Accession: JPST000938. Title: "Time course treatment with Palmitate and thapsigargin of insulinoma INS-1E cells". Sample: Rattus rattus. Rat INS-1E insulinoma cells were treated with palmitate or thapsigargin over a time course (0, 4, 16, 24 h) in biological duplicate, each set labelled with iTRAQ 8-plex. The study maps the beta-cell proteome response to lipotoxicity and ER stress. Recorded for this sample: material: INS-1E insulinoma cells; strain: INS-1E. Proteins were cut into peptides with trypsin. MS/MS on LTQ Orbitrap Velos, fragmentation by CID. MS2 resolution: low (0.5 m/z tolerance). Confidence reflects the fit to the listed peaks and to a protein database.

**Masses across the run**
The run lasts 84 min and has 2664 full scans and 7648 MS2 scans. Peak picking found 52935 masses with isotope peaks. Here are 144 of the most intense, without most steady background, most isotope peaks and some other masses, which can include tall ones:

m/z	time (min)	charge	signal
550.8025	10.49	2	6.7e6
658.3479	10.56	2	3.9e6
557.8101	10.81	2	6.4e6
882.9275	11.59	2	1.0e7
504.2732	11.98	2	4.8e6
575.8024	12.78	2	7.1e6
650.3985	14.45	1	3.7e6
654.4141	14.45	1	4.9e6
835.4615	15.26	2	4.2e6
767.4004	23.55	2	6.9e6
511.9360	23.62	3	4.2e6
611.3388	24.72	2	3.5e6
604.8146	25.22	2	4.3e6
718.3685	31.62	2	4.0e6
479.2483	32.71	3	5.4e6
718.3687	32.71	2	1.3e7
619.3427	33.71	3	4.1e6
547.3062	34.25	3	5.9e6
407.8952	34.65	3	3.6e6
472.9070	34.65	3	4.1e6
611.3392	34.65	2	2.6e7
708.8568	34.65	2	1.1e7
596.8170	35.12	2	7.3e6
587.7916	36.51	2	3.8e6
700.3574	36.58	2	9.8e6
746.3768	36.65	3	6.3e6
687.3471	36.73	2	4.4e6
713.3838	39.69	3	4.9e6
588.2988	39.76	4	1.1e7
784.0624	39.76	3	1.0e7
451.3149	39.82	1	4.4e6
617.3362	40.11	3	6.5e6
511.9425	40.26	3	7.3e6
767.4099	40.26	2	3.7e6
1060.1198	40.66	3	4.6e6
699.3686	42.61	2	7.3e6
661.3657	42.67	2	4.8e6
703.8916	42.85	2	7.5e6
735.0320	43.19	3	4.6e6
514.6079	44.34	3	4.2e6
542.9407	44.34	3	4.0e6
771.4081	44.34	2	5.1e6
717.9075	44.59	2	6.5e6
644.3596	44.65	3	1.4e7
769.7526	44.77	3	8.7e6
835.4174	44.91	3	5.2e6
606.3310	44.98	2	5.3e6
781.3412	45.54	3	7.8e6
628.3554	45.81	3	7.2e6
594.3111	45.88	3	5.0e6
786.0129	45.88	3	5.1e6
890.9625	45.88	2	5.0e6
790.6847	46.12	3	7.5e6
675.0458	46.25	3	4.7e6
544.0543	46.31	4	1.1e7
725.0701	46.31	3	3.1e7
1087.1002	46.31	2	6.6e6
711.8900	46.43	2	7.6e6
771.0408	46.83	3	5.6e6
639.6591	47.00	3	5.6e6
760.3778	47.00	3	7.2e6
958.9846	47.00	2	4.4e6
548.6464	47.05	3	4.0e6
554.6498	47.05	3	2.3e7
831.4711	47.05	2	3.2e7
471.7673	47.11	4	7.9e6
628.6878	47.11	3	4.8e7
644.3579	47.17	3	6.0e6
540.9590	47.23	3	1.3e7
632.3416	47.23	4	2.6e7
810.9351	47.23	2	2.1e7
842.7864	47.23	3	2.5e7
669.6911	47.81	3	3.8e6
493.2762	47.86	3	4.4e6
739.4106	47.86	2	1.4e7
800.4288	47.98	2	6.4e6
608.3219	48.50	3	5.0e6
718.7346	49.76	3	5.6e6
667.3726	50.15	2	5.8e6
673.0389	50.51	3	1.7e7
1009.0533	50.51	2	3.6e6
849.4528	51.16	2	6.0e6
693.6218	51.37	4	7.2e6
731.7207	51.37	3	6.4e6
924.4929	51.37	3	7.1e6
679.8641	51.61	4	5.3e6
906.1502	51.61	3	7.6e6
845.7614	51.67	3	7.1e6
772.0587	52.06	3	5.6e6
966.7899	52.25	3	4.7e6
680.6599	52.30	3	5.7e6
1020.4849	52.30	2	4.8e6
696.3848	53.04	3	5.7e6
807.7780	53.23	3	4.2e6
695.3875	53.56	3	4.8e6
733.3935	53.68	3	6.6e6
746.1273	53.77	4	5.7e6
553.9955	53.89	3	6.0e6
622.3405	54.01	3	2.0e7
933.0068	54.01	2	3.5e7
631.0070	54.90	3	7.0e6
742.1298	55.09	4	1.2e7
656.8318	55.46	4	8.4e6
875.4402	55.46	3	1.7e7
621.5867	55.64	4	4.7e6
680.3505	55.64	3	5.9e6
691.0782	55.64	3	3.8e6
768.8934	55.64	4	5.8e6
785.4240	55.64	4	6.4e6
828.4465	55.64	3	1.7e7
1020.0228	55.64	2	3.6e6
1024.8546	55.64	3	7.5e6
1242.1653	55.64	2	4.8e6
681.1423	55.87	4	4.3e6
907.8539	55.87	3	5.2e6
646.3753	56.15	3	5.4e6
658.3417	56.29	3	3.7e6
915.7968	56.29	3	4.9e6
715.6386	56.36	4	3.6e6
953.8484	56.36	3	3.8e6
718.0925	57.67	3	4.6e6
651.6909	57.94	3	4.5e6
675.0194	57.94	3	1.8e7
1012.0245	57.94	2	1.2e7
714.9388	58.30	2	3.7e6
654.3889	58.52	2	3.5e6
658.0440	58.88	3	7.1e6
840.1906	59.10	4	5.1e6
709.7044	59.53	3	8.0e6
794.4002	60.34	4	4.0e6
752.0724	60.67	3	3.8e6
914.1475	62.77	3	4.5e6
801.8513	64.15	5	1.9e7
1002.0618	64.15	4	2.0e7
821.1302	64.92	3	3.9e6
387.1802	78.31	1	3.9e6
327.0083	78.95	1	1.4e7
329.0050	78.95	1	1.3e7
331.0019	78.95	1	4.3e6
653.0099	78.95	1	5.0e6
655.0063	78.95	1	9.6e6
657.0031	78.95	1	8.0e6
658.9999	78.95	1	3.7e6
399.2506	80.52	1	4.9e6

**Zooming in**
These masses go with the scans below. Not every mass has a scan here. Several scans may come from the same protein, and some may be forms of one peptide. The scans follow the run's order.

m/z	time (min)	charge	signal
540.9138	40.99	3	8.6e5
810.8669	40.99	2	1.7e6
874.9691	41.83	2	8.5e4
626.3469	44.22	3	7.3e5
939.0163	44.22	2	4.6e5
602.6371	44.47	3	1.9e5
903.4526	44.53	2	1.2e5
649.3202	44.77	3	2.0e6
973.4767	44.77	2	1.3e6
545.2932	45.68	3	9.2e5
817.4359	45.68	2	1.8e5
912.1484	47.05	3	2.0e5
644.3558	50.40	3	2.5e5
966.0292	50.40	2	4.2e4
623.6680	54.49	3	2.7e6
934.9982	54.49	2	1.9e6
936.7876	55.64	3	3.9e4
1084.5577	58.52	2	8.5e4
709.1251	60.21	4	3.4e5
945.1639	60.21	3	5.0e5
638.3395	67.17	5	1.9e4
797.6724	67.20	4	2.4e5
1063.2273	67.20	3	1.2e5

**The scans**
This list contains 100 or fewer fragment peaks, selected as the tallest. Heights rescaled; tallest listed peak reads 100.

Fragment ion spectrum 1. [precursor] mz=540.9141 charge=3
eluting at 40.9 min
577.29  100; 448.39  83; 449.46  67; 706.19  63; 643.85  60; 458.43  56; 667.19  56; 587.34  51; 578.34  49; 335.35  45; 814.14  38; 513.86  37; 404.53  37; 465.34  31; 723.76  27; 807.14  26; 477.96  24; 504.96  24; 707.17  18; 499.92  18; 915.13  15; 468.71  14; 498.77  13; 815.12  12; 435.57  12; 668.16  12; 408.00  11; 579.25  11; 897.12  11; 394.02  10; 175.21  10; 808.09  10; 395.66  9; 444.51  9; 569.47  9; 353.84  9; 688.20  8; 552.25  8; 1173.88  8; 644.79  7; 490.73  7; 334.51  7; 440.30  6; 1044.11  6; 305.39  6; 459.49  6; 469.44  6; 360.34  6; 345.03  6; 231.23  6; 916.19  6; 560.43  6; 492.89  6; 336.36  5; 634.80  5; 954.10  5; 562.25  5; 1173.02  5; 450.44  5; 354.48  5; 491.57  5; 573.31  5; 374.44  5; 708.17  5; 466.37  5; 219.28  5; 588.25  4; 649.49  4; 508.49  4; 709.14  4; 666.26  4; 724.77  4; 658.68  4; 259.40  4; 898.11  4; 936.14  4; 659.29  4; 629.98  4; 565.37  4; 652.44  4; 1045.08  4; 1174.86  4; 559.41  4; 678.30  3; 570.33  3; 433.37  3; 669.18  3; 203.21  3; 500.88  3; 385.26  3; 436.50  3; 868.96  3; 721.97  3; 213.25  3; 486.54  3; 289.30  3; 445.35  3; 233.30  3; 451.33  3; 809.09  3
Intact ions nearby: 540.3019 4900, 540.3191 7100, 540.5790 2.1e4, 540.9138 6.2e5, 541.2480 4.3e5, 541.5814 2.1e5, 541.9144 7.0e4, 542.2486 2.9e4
Shortlist:
#1 [iTRAQ8plex]-C[Carbamidomethyl]SDFTEEIC[Carbamidomethyl]R	99%
Source protein: Isocitrate dehydrogenase [NAD] subunit alpha, mitochondrial (Idh3a, Q99NA5, Rattus norvegicus)
Identified fragments:
175.21: y1
353.84: y5^2+
395.66: y6-NH3^2+ or y6-H2O^2+
404.53: y6^2+
448.39: y3
458.43: b5^2+
465.34: b1
466.37: b1 13C
468.71: y7-H2O^2+
477.96: y7^2+
513.86: b6-H2O^2+
552.25: b2
577.29: y4
578.34: y4 13C
587.34: b7^2+
643.85: b8^2+
667.19: b3
668.16: b3 13C
688.20: y5-H2O
706.19: y5
707.17: y5 13C
723.76: b9^2+
807.14: y6
808.09: y6 13C
814.14: b4
815.12: b4 13C
915.13: b5
916.19: b5 13C

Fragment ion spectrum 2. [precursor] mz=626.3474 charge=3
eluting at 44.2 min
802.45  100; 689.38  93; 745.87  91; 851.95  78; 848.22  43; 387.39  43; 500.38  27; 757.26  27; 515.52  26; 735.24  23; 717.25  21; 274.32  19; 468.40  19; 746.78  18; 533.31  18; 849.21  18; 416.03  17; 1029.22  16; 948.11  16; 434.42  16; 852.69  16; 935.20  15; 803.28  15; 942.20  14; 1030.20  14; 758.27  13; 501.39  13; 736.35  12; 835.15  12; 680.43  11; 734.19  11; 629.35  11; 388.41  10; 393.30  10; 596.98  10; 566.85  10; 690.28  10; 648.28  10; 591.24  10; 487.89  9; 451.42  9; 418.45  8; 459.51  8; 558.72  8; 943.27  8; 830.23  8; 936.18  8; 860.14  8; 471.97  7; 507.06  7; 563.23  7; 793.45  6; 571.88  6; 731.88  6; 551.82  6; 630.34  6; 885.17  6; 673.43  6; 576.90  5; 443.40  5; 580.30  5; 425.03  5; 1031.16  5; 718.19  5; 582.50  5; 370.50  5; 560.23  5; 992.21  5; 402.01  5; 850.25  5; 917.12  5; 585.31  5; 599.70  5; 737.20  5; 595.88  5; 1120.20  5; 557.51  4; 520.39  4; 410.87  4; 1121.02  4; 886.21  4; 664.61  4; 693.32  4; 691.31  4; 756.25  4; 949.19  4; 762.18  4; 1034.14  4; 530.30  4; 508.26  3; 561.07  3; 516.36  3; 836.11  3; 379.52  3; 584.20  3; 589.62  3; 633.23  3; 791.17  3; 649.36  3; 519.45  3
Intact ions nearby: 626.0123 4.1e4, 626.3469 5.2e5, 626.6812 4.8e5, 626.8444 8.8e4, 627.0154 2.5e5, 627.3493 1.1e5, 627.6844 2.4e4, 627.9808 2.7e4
Shortlist:
#1 [iTRAQ8plex]-EVDSISGQQEIIVR	99%
Source protein: Golgin subfamily A member 4 (Golga4, Q5U4E6, Rattus norvegicus)
Identified fragments:
387.39: y3
388.41: y3 13C
500.38: y4
515.52: y9^2+
533.31: b2
571.88: y10^2+
629.35: y5
630.34: y5 13C
648.28: b3
649.36: b3 13C
680.43: b10-H2O^2+
689.38: b10^2+
717.25: b4-H2O
718.19: b4-H2O 13C
735.24: b4
736.35: b4 13C
745.87: b11^2+
757.26: y6
758.27: y6 13C
802.45: b12^2+
848.22: b5
849.21: b5 13C
851.95: b13^2+
935.20: b6
936.18: b6 13C

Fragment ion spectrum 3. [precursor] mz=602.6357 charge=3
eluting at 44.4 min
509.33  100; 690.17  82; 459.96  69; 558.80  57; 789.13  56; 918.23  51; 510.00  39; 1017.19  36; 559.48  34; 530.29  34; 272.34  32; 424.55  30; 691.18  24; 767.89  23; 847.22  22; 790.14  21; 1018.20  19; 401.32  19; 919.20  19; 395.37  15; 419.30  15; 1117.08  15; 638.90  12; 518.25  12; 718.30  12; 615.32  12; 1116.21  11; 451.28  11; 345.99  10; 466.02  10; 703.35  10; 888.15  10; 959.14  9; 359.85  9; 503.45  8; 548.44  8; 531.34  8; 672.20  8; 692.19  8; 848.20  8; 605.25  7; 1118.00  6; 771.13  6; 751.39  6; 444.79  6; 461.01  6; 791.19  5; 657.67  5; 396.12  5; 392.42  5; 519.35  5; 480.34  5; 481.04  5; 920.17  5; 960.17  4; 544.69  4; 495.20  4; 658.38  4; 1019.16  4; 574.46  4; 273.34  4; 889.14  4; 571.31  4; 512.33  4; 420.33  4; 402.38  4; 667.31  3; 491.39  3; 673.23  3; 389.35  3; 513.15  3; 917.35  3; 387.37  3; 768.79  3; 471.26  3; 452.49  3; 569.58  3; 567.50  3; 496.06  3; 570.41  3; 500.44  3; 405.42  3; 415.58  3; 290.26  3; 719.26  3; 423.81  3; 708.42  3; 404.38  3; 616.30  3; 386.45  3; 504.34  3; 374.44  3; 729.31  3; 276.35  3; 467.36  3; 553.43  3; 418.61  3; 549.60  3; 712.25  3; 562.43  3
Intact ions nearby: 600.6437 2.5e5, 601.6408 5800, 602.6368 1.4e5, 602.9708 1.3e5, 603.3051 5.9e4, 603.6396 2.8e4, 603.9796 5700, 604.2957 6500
Shortlist:
#1 [iTRAQ8plex]-GENLEAVVC[Carbamidomethyl]EEPR	99%
Source protein: CD99 antigen-like protein 2 (Cd99l2, Q8R1R5, Rattus norvegicus)
Identified fragments:
272.34: y2
359.85: b4^2+
395.37: y6^2+
401.32: y3
402.38: y3 13C
459.96: b6^2+
509.33: b7^2+
530.29: y4
531.34: y4 13C
558.80: b8^2+
605.25: b3
638.90: b9^2+
690.17: y5
691.18: y5 13C
703.35: b10^2+
718.30: b4
719.26: b4 13C
767.89: b11^2+
789.13: y6
790.14: y6 13C
847.22: b5
848.20: b5 13C
888.15: y7
889.14: y7 13C
918.23: b6
919.20: b6 13C
959.14: y8
960.17: y8 13C

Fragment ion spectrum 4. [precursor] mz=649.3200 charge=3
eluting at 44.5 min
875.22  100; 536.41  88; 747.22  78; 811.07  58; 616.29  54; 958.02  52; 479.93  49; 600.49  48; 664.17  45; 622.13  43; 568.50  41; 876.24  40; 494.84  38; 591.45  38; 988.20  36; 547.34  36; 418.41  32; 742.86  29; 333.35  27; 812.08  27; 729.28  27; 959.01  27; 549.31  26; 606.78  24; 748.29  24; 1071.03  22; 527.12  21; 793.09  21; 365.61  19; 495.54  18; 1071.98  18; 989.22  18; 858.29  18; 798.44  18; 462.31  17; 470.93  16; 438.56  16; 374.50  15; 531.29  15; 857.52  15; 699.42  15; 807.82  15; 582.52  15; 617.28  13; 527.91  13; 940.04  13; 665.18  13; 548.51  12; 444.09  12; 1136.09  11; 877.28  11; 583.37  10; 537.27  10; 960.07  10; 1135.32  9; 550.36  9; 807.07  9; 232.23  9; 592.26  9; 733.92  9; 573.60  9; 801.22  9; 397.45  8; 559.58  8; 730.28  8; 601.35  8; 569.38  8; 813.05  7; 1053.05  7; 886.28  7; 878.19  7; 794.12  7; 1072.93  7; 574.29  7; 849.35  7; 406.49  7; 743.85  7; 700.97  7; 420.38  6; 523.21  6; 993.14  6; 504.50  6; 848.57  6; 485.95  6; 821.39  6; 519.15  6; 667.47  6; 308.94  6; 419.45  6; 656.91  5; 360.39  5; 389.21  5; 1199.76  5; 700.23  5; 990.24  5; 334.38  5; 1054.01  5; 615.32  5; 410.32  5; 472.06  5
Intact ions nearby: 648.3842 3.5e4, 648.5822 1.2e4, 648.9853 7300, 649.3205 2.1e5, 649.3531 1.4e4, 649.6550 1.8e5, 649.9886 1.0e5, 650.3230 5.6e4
Shortlist:
#1 [iTRAQ8plex]-IESIQLM[Oxidation]M[Oxidation]DSETGR	99%
Source protein: RNA-binding protein 39 (Rbm39, Q5BJP4, Rattus norvegicus)
Identified fragments:
444.09: y4-H2O
462.31: y4
479.93: y8^2+
494.84: b6^2+
519.15: a2
536.41: y9^2+
547.34: b2
548.51: b2 13C
549.31: y5
550.36: y5 13C
568.50: b7^2+
600.49: y10^2+
616.29: b3-H2O
617.28: b3-H2O 13C
656.91: y11^2+
664.17: y6
665.18: y6 13C
699.42: b9^2+
729.28: b4-H2O
730.28: b4-H2O 13C
733.92: b10-H2O^2+
742.86: b10^2+
747.22: b4
748.29: b4 13C
798.44: b11-H2O^2+
811.07: y7
812.08: y7 13C
858.29: b5-NH3 or b12^2+
875.22: b5
876.24: b5 13C
886.28: b13^2+
958.02: y8
959.01: y8 13C
988.20: b6
989.22: b6 13C
1135.32: b7

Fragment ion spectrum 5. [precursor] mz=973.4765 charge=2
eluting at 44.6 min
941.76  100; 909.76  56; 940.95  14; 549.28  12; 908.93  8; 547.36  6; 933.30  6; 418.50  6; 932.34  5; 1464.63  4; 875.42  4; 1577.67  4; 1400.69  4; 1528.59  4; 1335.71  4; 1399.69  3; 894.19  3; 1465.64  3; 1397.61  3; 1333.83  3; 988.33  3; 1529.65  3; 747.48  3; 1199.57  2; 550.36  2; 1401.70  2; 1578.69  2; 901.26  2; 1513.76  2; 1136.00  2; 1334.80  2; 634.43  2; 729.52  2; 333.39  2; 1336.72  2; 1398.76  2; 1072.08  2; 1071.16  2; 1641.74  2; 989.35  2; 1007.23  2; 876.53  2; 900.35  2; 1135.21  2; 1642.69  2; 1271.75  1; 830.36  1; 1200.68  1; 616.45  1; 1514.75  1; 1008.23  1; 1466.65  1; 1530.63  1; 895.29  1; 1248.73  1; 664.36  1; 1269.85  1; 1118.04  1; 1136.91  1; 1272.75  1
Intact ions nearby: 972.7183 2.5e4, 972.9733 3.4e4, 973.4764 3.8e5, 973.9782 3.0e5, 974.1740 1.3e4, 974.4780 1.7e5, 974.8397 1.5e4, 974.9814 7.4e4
Same neutral mass as scan 4, in a different charge state and at about the same time. Recurring here: scan 4's b2, b4, b5 and y5.
Shortlist:
#1 [iTRAQ8plex]-IESIQLM[Oxidation]M[Oxidation]DSETGR	99%
Source protein: RNA-binding protein 39 (Rbm39, Q5BJP4, Rattus norvegicus)
Identified fragments:
333.39: y3
418.50: b1
547.36: b2
549.28: y5
550.36: y5 13C
634.43: b3
729.52: b4-H2O
747.48: b4
875.42: b5
876.53: b5 13C
1199.57: y10
1200.68: y10 13C
1397.61: b9
1398.76: b9 13C
1399.69: y12
1528.59: y13
1529.65: y13 13C

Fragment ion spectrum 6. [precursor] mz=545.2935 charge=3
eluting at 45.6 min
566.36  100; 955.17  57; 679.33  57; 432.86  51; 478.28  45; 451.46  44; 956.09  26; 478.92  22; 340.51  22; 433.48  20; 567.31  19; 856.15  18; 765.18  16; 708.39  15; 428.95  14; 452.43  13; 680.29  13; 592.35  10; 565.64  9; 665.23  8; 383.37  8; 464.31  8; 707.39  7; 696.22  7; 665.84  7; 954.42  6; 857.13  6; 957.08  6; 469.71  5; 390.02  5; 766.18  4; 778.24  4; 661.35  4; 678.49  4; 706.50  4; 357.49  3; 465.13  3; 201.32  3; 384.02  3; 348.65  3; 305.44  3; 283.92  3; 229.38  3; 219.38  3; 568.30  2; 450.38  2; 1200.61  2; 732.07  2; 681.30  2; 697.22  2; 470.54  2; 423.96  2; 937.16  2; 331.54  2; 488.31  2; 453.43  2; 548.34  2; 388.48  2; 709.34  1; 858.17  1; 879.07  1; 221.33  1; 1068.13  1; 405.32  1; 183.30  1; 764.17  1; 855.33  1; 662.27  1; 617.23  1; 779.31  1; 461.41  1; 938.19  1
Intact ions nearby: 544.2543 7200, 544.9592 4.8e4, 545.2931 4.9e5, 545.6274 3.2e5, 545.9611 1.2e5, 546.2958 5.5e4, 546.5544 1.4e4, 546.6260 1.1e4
Shortlist:
#1 [iTRAQ8plex]-FDEC[Carbamidomethyl]VLDK[iTRAQ8plex]	99%
Source protein: NADH dehydrogenase [ubiquinone] 1 alpha subcomplex subunit 8 (Ndufa8, F7EXQ7, Rattus norvegicus)
Identified fragments:
340.51: y3^2+
390.02: y4^2+
428.95: b4^2+
451.46: y1
452.43: y1 13C
478.28: b5^2+
566.36: y2
661.35: y3-H2O
662.27: y3-H2O 13C
679.33: y3
680.29: y3 13C
696.22: b3
697.22: b3 13C
856.15: b4
857.13: b4 13C
955.17: b5
956.09: b5 13C

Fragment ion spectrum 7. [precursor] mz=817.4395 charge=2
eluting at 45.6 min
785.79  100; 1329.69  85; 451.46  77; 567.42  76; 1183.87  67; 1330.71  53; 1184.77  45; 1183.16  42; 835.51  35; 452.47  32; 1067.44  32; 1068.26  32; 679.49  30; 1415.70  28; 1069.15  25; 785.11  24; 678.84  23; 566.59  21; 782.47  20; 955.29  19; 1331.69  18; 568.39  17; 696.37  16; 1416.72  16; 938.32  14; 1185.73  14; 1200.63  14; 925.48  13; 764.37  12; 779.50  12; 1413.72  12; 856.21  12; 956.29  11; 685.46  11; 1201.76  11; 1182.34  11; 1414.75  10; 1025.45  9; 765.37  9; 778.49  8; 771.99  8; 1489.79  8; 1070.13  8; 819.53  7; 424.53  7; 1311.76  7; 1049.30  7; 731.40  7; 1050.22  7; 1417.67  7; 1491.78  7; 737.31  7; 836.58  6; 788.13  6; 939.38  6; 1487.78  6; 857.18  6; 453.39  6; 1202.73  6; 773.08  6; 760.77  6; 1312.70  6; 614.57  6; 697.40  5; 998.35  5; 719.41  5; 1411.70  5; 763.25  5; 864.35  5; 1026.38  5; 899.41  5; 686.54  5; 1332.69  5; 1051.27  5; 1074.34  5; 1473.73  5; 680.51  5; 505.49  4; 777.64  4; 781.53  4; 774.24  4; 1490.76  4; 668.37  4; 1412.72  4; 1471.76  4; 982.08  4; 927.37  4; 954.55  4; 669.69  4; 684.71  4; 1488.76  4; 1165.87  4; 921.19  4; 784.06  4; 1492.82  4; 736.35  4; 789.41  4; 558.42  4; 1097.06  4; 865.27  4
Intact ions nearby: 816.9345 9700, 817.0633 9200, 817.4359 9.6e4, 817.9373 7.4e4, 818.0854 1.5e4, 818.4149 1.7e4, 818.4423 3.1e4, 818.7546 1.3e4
The same neutral mass as scan 6, at another charge and at about the same time. Shared peaks include that scan's b3, b4, b5, y1, y2 and y3.
Shortlist:
#1 [iTRAQ8plex]-FDEC[Carbamidomethyl]VLDK[iTRAQ8plex]	99%
Source protein: NADH dehydrogenase [ubiquinone] 1 alpha subcomplex subunit 8 (Ndufa8, F7EXQ7, Rattus norvegicus)
Identified fragments:
451.46: y1
452.47: y1 13C
566.59: y2
567.42: b2
568.39: b2 13C
668.37: a3
679.49: y3
680.51: y3 13C
696.37: b3
697.40: b3 13C
778.49: y4
856.21: b4
857.18: b4 13C
938.32: y5
939.38: y5 13C
955.29: b5
956.29: b5 13C
1067.44: y6

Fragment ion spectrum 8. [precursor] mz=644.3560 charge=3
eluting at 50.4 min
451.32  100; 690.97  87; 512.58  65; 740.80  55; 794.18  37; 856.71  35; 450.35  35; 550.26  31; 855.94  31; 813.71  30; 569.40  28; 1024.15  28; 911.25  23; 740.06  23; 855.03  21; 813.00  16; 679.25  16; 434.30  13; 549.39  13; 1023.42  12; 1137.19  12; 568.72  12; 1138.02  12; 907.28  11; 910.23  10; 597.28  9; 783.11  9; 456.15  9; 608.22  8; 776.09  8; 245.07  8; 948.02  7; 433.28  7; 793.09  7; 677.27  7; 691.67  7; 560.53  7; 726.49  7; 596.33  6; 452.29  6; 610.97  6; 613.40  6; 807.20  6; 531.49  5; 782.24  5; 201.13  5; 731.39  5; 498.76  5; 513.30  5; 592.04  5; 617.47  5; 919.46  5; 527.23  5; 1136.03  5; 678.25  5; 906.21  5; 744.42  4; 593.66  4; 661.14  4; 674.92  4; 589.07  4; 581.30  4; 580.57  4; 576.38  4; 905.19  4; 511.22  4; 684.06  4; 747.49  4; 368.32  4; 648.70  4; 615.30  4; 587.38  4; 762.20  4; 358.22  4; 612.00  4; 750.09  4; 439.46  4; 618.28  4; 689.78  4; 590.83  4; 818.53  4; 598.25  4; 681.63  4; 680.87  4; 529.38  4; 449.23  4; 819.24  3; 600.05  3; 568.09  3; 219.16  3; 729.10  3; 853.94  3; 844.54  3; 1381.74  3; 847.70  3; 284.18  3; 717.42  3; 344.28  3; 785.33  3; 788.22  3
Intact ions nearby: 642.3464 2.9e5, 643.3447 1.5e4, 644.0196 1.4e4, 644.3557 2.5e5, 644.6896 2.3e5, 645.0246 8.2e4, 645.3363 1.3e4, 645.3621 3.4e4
Shortlist:
#1 [iTRAQ8plex]-EYGEQILDEVK[iTRAQ8plex]	99%
Source protein: NIMA-related kinase 3 (Nek3, D3ZTD6, Rattus norvegicus)
Identified fragments:
434.30: b1 or y1-NH3
451.32: y1
452.29: y1 13C
456.15: b5^2+
512.58: b6^2+
550.26: y2
569.40: b7^2+
597.28: b2
598.25: b2 13C
679.25: y3
690.97: b9^2+
740.80: b10^2+
783.11: b4
794.18: y4
907.28: y5
911.25: b5
1024.15: b6
1137.19: b7

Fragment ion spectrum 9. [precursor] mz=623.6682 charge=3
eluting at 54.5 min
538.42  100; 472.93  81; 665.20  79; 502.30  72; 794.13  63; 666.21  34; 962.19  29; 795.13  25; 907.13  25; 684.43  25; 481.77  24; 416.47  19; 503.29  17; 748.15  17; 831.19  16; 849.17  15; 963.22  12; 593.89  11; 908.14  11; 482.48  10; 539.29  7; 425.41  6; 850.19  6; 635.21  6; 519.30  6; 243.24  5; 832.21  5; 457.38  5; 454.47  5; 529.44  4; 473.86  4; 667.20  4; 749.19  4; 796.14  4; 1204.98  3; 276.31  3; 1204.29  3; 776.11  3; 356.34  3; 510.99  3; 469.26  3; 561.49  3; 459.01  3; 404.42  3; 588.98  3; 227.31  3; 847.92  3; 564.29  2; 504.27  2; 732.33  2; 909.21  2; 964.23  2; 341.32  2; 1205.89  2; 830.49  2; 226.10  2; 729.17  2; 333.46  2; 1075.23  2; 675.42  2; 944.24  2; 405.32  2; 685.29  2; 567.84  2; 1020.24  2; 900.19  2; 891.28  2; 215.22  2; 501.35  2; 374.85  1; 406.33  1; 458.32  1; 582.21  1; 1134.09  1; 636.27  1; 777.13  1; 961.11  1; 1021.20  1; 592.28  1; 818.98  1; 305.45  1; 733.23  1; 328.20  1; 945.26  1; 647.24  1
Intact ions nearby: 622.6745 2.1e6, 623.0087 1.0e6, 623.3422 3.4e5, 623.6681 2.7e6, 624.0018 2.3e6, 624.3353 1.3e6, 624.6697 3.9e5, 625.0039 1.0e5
Shortlist:
#1 [iTRAQ8plex]-GSDALTLLEYPETR	99%
Source protein: CDK5 regulatory subunit-associated protein 3 (Cdk5rap3, Q9JLH7, Rattus norvegicus)
Identified fragments:
472.93: b7-H2O^2+
481.77: b7^2+
538.42: b8^2+
593.89: b9-H2O^2+
635.21: b4
636.27: b4 13C
665.20: y5
666.21: y5 13C
684.43: b10^2+
748.15: b5
749.19: b5 13C
776.11: y6-H2O
777.13: y6-H2O 13C
794.13: y6
795.13: y6 13C
831.19: b6-H2O
832.21: b6-H2O 13C
847.92: b13^2+
849.17: b6
850.19: b6 13C
907.13: y7
908.14: y7 13C
962.19: b7
963.22: b7 13C
1204.29: b9

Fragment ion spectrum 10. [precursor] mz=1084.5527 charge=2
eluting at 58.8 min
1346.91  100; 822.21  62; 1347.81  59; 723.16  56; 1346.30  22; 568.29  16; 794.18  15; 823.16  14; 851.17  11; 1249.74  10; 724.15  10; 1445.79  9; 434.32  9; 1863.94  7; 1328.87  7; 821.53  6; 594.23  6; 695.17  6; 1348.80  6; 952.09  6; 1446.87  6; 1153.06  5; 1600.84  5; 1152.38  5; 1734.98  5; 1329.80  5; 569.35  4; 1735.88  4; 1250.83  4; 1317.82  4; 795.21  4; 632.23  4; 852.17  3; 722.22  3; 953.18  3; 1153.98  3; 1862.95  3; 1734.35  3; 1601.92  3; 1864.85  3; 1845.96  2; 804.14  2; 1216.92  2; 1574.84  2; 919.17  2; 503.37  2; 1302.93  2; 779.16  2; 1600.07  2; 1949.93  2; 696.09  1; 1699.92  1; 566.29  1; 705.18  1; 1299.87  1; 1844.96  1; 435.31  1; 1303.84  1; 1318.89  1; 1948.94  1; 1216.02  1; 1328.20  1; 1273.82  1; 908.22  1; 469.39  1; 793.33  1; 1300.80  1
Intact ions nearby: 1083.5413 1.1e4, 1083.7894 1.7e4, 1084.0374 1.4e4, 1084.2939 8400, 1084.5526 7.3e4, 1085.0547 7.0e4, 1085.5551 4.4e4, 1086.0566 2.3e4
Shortlist:
#1 [iTRAQ8plex]-EC[Carbamidomethyl]EVPPSLTPADVFFR	99%
Source protein: Nuclear pore complex protein Nup133 (Nup133, D3Z8B2, Rattus norvegicus)
Identified fragments:
434.32: b1
435.31: b1 13C
566.29: a2
568.29: y4
569.35: y4 13C
594.23: b2
695.17: a3
723.16: b3
724.15: b3 13C
794.18: a4
822.21: b4
823.16: b4 13C
851.17: y7
852.17: y7 13C
1152.38: y10
1249.74: y11
1250.83: y11 13C
1317.82: b9
1318.89: b9 13C
1346.91: y12
1347.81: y12 13C
1445.79: y13
1446.87: y13 13C
1574.84: y14
1600.84: b12
1601.92: b12 13C
1734.98: y15
1735.88: y15 13C

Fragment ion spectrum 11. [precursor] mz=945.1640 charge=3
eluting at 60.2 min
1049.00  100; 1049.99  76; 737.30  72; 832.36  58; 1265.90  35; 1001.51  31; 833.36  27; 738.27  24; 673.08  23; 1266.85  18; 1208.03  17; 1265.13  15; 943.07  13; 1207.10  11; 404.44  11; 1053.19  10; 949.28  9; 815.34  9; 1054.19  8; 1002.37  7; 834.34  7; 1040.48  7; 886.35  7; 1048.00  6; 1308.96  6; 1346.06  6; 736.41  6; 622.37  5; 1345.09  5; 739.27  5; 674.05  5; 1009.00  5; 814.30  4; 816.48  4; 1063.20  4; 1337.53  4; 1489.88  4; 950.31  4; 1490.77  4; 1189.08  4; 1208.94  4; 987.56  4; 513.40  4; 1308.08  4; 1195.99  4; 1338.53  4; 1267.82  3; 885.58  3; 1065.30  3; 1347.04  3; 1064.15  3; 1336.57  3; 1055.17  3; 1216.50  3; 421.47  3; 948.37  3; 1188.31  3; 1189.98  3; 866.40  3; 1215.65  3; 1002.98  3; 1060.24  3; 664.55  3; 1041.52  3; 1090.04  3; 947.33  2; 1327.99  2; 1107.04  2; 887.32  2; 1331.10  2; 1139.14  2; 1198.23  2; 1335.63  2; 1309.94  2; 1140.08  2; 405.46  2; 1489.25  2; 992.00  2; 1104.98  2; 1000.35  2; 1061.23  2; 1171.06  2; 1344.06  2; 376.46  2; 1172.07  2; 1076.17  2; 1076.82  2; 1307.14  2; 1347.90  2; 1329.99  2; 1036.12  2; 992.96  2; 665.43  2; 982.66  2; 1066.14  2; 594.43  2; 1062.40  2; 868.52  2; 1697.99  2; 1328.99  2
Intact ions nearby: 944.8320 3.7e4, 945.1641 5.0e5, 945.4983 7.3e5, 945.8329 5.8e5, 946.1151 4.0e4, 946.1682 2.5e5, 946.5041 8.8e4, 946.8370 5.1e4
Shortlist:
#1 [iTRAQ8plex]-VW[Dioxidation]DPDNPLTDRQIDQFLVVAR	90%
Source protein: Metastasis-associated gene family, member 2 (Mta2, B2GV01, Rattus norvegicus)
Identified fragments:
404.44: b1
405.46: b1 13C
622.37: b2
673.08: y11^2+
737.30: b3
738.27: b3 13C
815.34: y7-NH3
816.48: y7-NH3 13C
832.36: y7
833.36: y7 13C
943.07: y16^2+
947.33: y8
949.28: b5
950.31: b5 13C
1001.51: b14^2+
1049.00: y18^2+
1139.14: b16^2+
1207.10: y20-NH3^2+ or y20-H2O^2+
1215.65: y20^2+

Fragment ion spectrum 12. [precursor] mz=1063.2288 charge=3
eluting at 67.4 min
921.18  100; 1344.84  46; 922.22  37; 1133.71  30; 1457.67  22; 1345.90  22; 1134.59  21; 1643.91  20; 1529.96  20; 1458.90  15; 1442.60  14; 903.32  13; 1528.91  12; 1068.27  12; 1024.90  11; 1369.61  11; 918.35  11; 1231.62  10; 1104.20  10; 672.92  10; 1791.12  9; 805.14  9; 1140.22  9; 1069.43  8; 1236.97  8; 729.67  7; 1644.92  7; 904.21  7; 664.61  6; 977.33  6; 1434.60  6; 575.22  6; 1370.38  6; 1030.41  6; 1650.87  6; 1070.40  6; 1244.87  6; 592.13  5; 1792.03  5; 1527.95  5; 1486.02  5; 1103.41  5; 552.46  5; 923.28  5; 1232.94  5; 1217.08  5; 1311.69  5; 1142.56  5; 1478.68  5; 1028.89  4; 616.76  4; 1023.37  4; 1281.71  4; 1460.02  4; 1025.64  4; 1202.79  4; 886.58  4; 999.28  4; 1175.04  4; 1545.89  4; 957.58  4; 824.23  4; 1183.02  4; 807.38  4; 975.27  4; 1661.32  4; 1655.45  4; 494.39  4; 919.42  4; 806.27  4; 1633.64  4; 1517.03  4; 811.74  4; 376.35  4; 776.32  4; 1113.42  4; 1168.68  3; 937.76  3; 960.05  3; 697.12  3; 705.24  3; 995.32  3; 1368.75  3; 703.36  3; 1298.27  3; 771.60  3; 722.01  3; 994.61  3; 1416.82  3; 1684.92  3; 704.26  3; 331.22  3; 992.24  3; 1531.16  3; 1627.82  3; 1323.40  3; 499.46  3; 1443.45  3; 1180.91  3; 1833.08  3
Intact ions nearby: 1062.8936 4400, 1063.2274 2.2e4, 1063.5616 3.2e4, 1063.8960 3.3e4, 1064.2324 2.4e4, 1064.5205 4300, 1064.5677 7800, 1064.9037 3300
Shortlist:
#1 [iTRAQ8plex]-AAQTELGQQILADFEEAFPSQGTK[iTRAQ8plex]	99%
Source protein: Vacuolar protein sorting-associated protein 53 homolog (Vps53, A6HGU5, Rattus norvegicus)
Identified fragments:
376.35: b1
575.22: b3
672.92: b10^2+
805.14: b5
806.27: b5 13C
807.38: y5-NH3
903.32: y6-H2O
904.21: y6-H2O 13C
918.35: b6
919.42: b6 13C
921.18: y6
922.22: y6 13C
1024.90: b16^2+
1068.27: y7
1069.43: y7 13C
1103.41: b8
1133.71: b18^2+
1231.62: b9
1344.84: b10
1345.90: b10 13C
1369.61: b23^2+
1457.67: b11
1528.91: b12
1643.91: b13
1644.92: b13 13C

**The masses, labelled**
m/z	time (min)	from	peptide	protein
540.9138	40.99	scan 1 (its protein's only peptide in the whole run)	[iTRAQ8plex]-C[Carbamidomethyl]SDFTEEIC[Carbamidomethyl]R	Idh3a (rests on one peptide)
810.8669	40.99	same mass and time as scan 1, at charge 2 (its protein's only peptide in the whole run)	[iTRAQ8plex]-C[Carbamidomethyl]SDFTEEIC[Carbamidomethyl]R	Idh3a (rests on one peptide)
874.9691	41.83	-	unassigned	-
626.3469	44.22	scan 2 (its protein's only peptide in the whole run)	[iTRAQ8plex]-EVDSISGQQEIIVR	Golga4 (rests on one peptide)
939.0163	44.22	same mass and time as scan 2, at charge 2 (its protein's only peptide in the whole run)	[iTRAQ8plex]-EVDSISGQQEIIVR	Golga4 (rests on one peptide)
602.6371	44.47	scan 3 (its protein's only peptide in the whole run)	[iTRAQ8plex]-GENLEAVVC[Carbamidomethyl]EEPR	Cd99l2 (rests on one peptide)
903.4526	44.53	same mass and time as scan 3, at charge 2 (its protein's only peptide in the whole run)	[iTRAQ8plex]-GENLEAVVC[Carbamidomethyl]EEPR	Cd99l2 (rests on one peptide)
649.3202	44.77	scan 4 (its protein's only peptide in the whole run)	[iTRAQ8plex]-IESIQLM[Oxidation]M[Oxidation]DSETGR	Rbm39 (rests on one peptide)
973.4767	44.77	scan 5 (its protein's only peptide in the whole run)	[iTRAQ8plex]-IESIQLM[Oxidation]M[Oxidation]DSETGR	Rbm39 (rests on one peptide)
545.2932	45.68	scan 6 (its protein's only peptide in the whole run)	[iTRAQ8plex]-FDEC[Carbamidomethyl]VLDK[iTRAQ8plex]	Ndufa8 (rests on one peptide)
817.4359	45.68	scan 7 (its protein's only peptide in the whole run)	[iTRAQ8plex]-FDEC[Carbamidomethyl]VLDK[iTRAQ8plex]	Ndufa8 (rests on one peptide)
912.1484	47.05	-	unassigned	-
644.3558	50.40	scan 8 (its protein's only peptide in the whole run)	[iTRAQ8plex]-EYGEQILDEVK[iTRAQ8plex]	Nek3 (rests on one peptide)
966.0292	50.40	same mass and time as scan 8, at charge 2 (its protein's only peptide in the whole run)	[iTRAQ8plex]-EYGEQILDEVK[iTRAQ8plex]	Nek3 (rests on one peptide)
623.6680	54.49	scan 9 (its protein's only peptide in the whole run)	[iTRAQ8plex]-GSDALTLLEYPETR	Cdk5rap3 (rests on one peptide)
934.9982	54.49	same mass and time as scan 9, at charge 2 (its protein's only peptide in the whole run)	[iTRAQ8plex]-GSDALTLLEYPETR	Cdk5rap3 (rests on one peptide)
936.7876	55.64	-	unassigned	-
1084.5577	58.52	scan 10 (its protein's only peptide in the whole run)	[iTRAQ8plex]-EC[Carbamidomethyl]EVPPSLTPADVFFR	Nup133 (rests on one peptide)
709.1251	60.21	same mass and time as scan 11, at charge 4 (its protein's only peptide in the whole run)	[iTRAQ8plex]-VW[Dioxidation]DPDNPLTDRQIDQFLVVAR	Mta2 (rests on one peptide)
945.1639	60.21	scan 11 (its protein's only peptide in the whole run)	[iTRAQ8plex]-VW[Dioxidation]DPDNPLTDRQIDQFLVVAR	Mta2 (rests on one peptide)
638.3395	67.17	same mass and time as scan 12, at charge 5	[iTRAQ8plex]-AAQTELGQQILADFEEAFPSQGTK[iTRAQ8plex]	Vps53
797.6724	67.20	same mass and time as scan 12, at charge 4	[iTRAQ8plex]-AAQTELGQQILADFEEAFPSQGTK[iTRAQ8plex]	Vps53
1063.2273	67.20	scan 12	[iTRAQ8plex]-AAQTELGQQILADFEEAFPSQGTK[iTRAQ8plex]	Vps53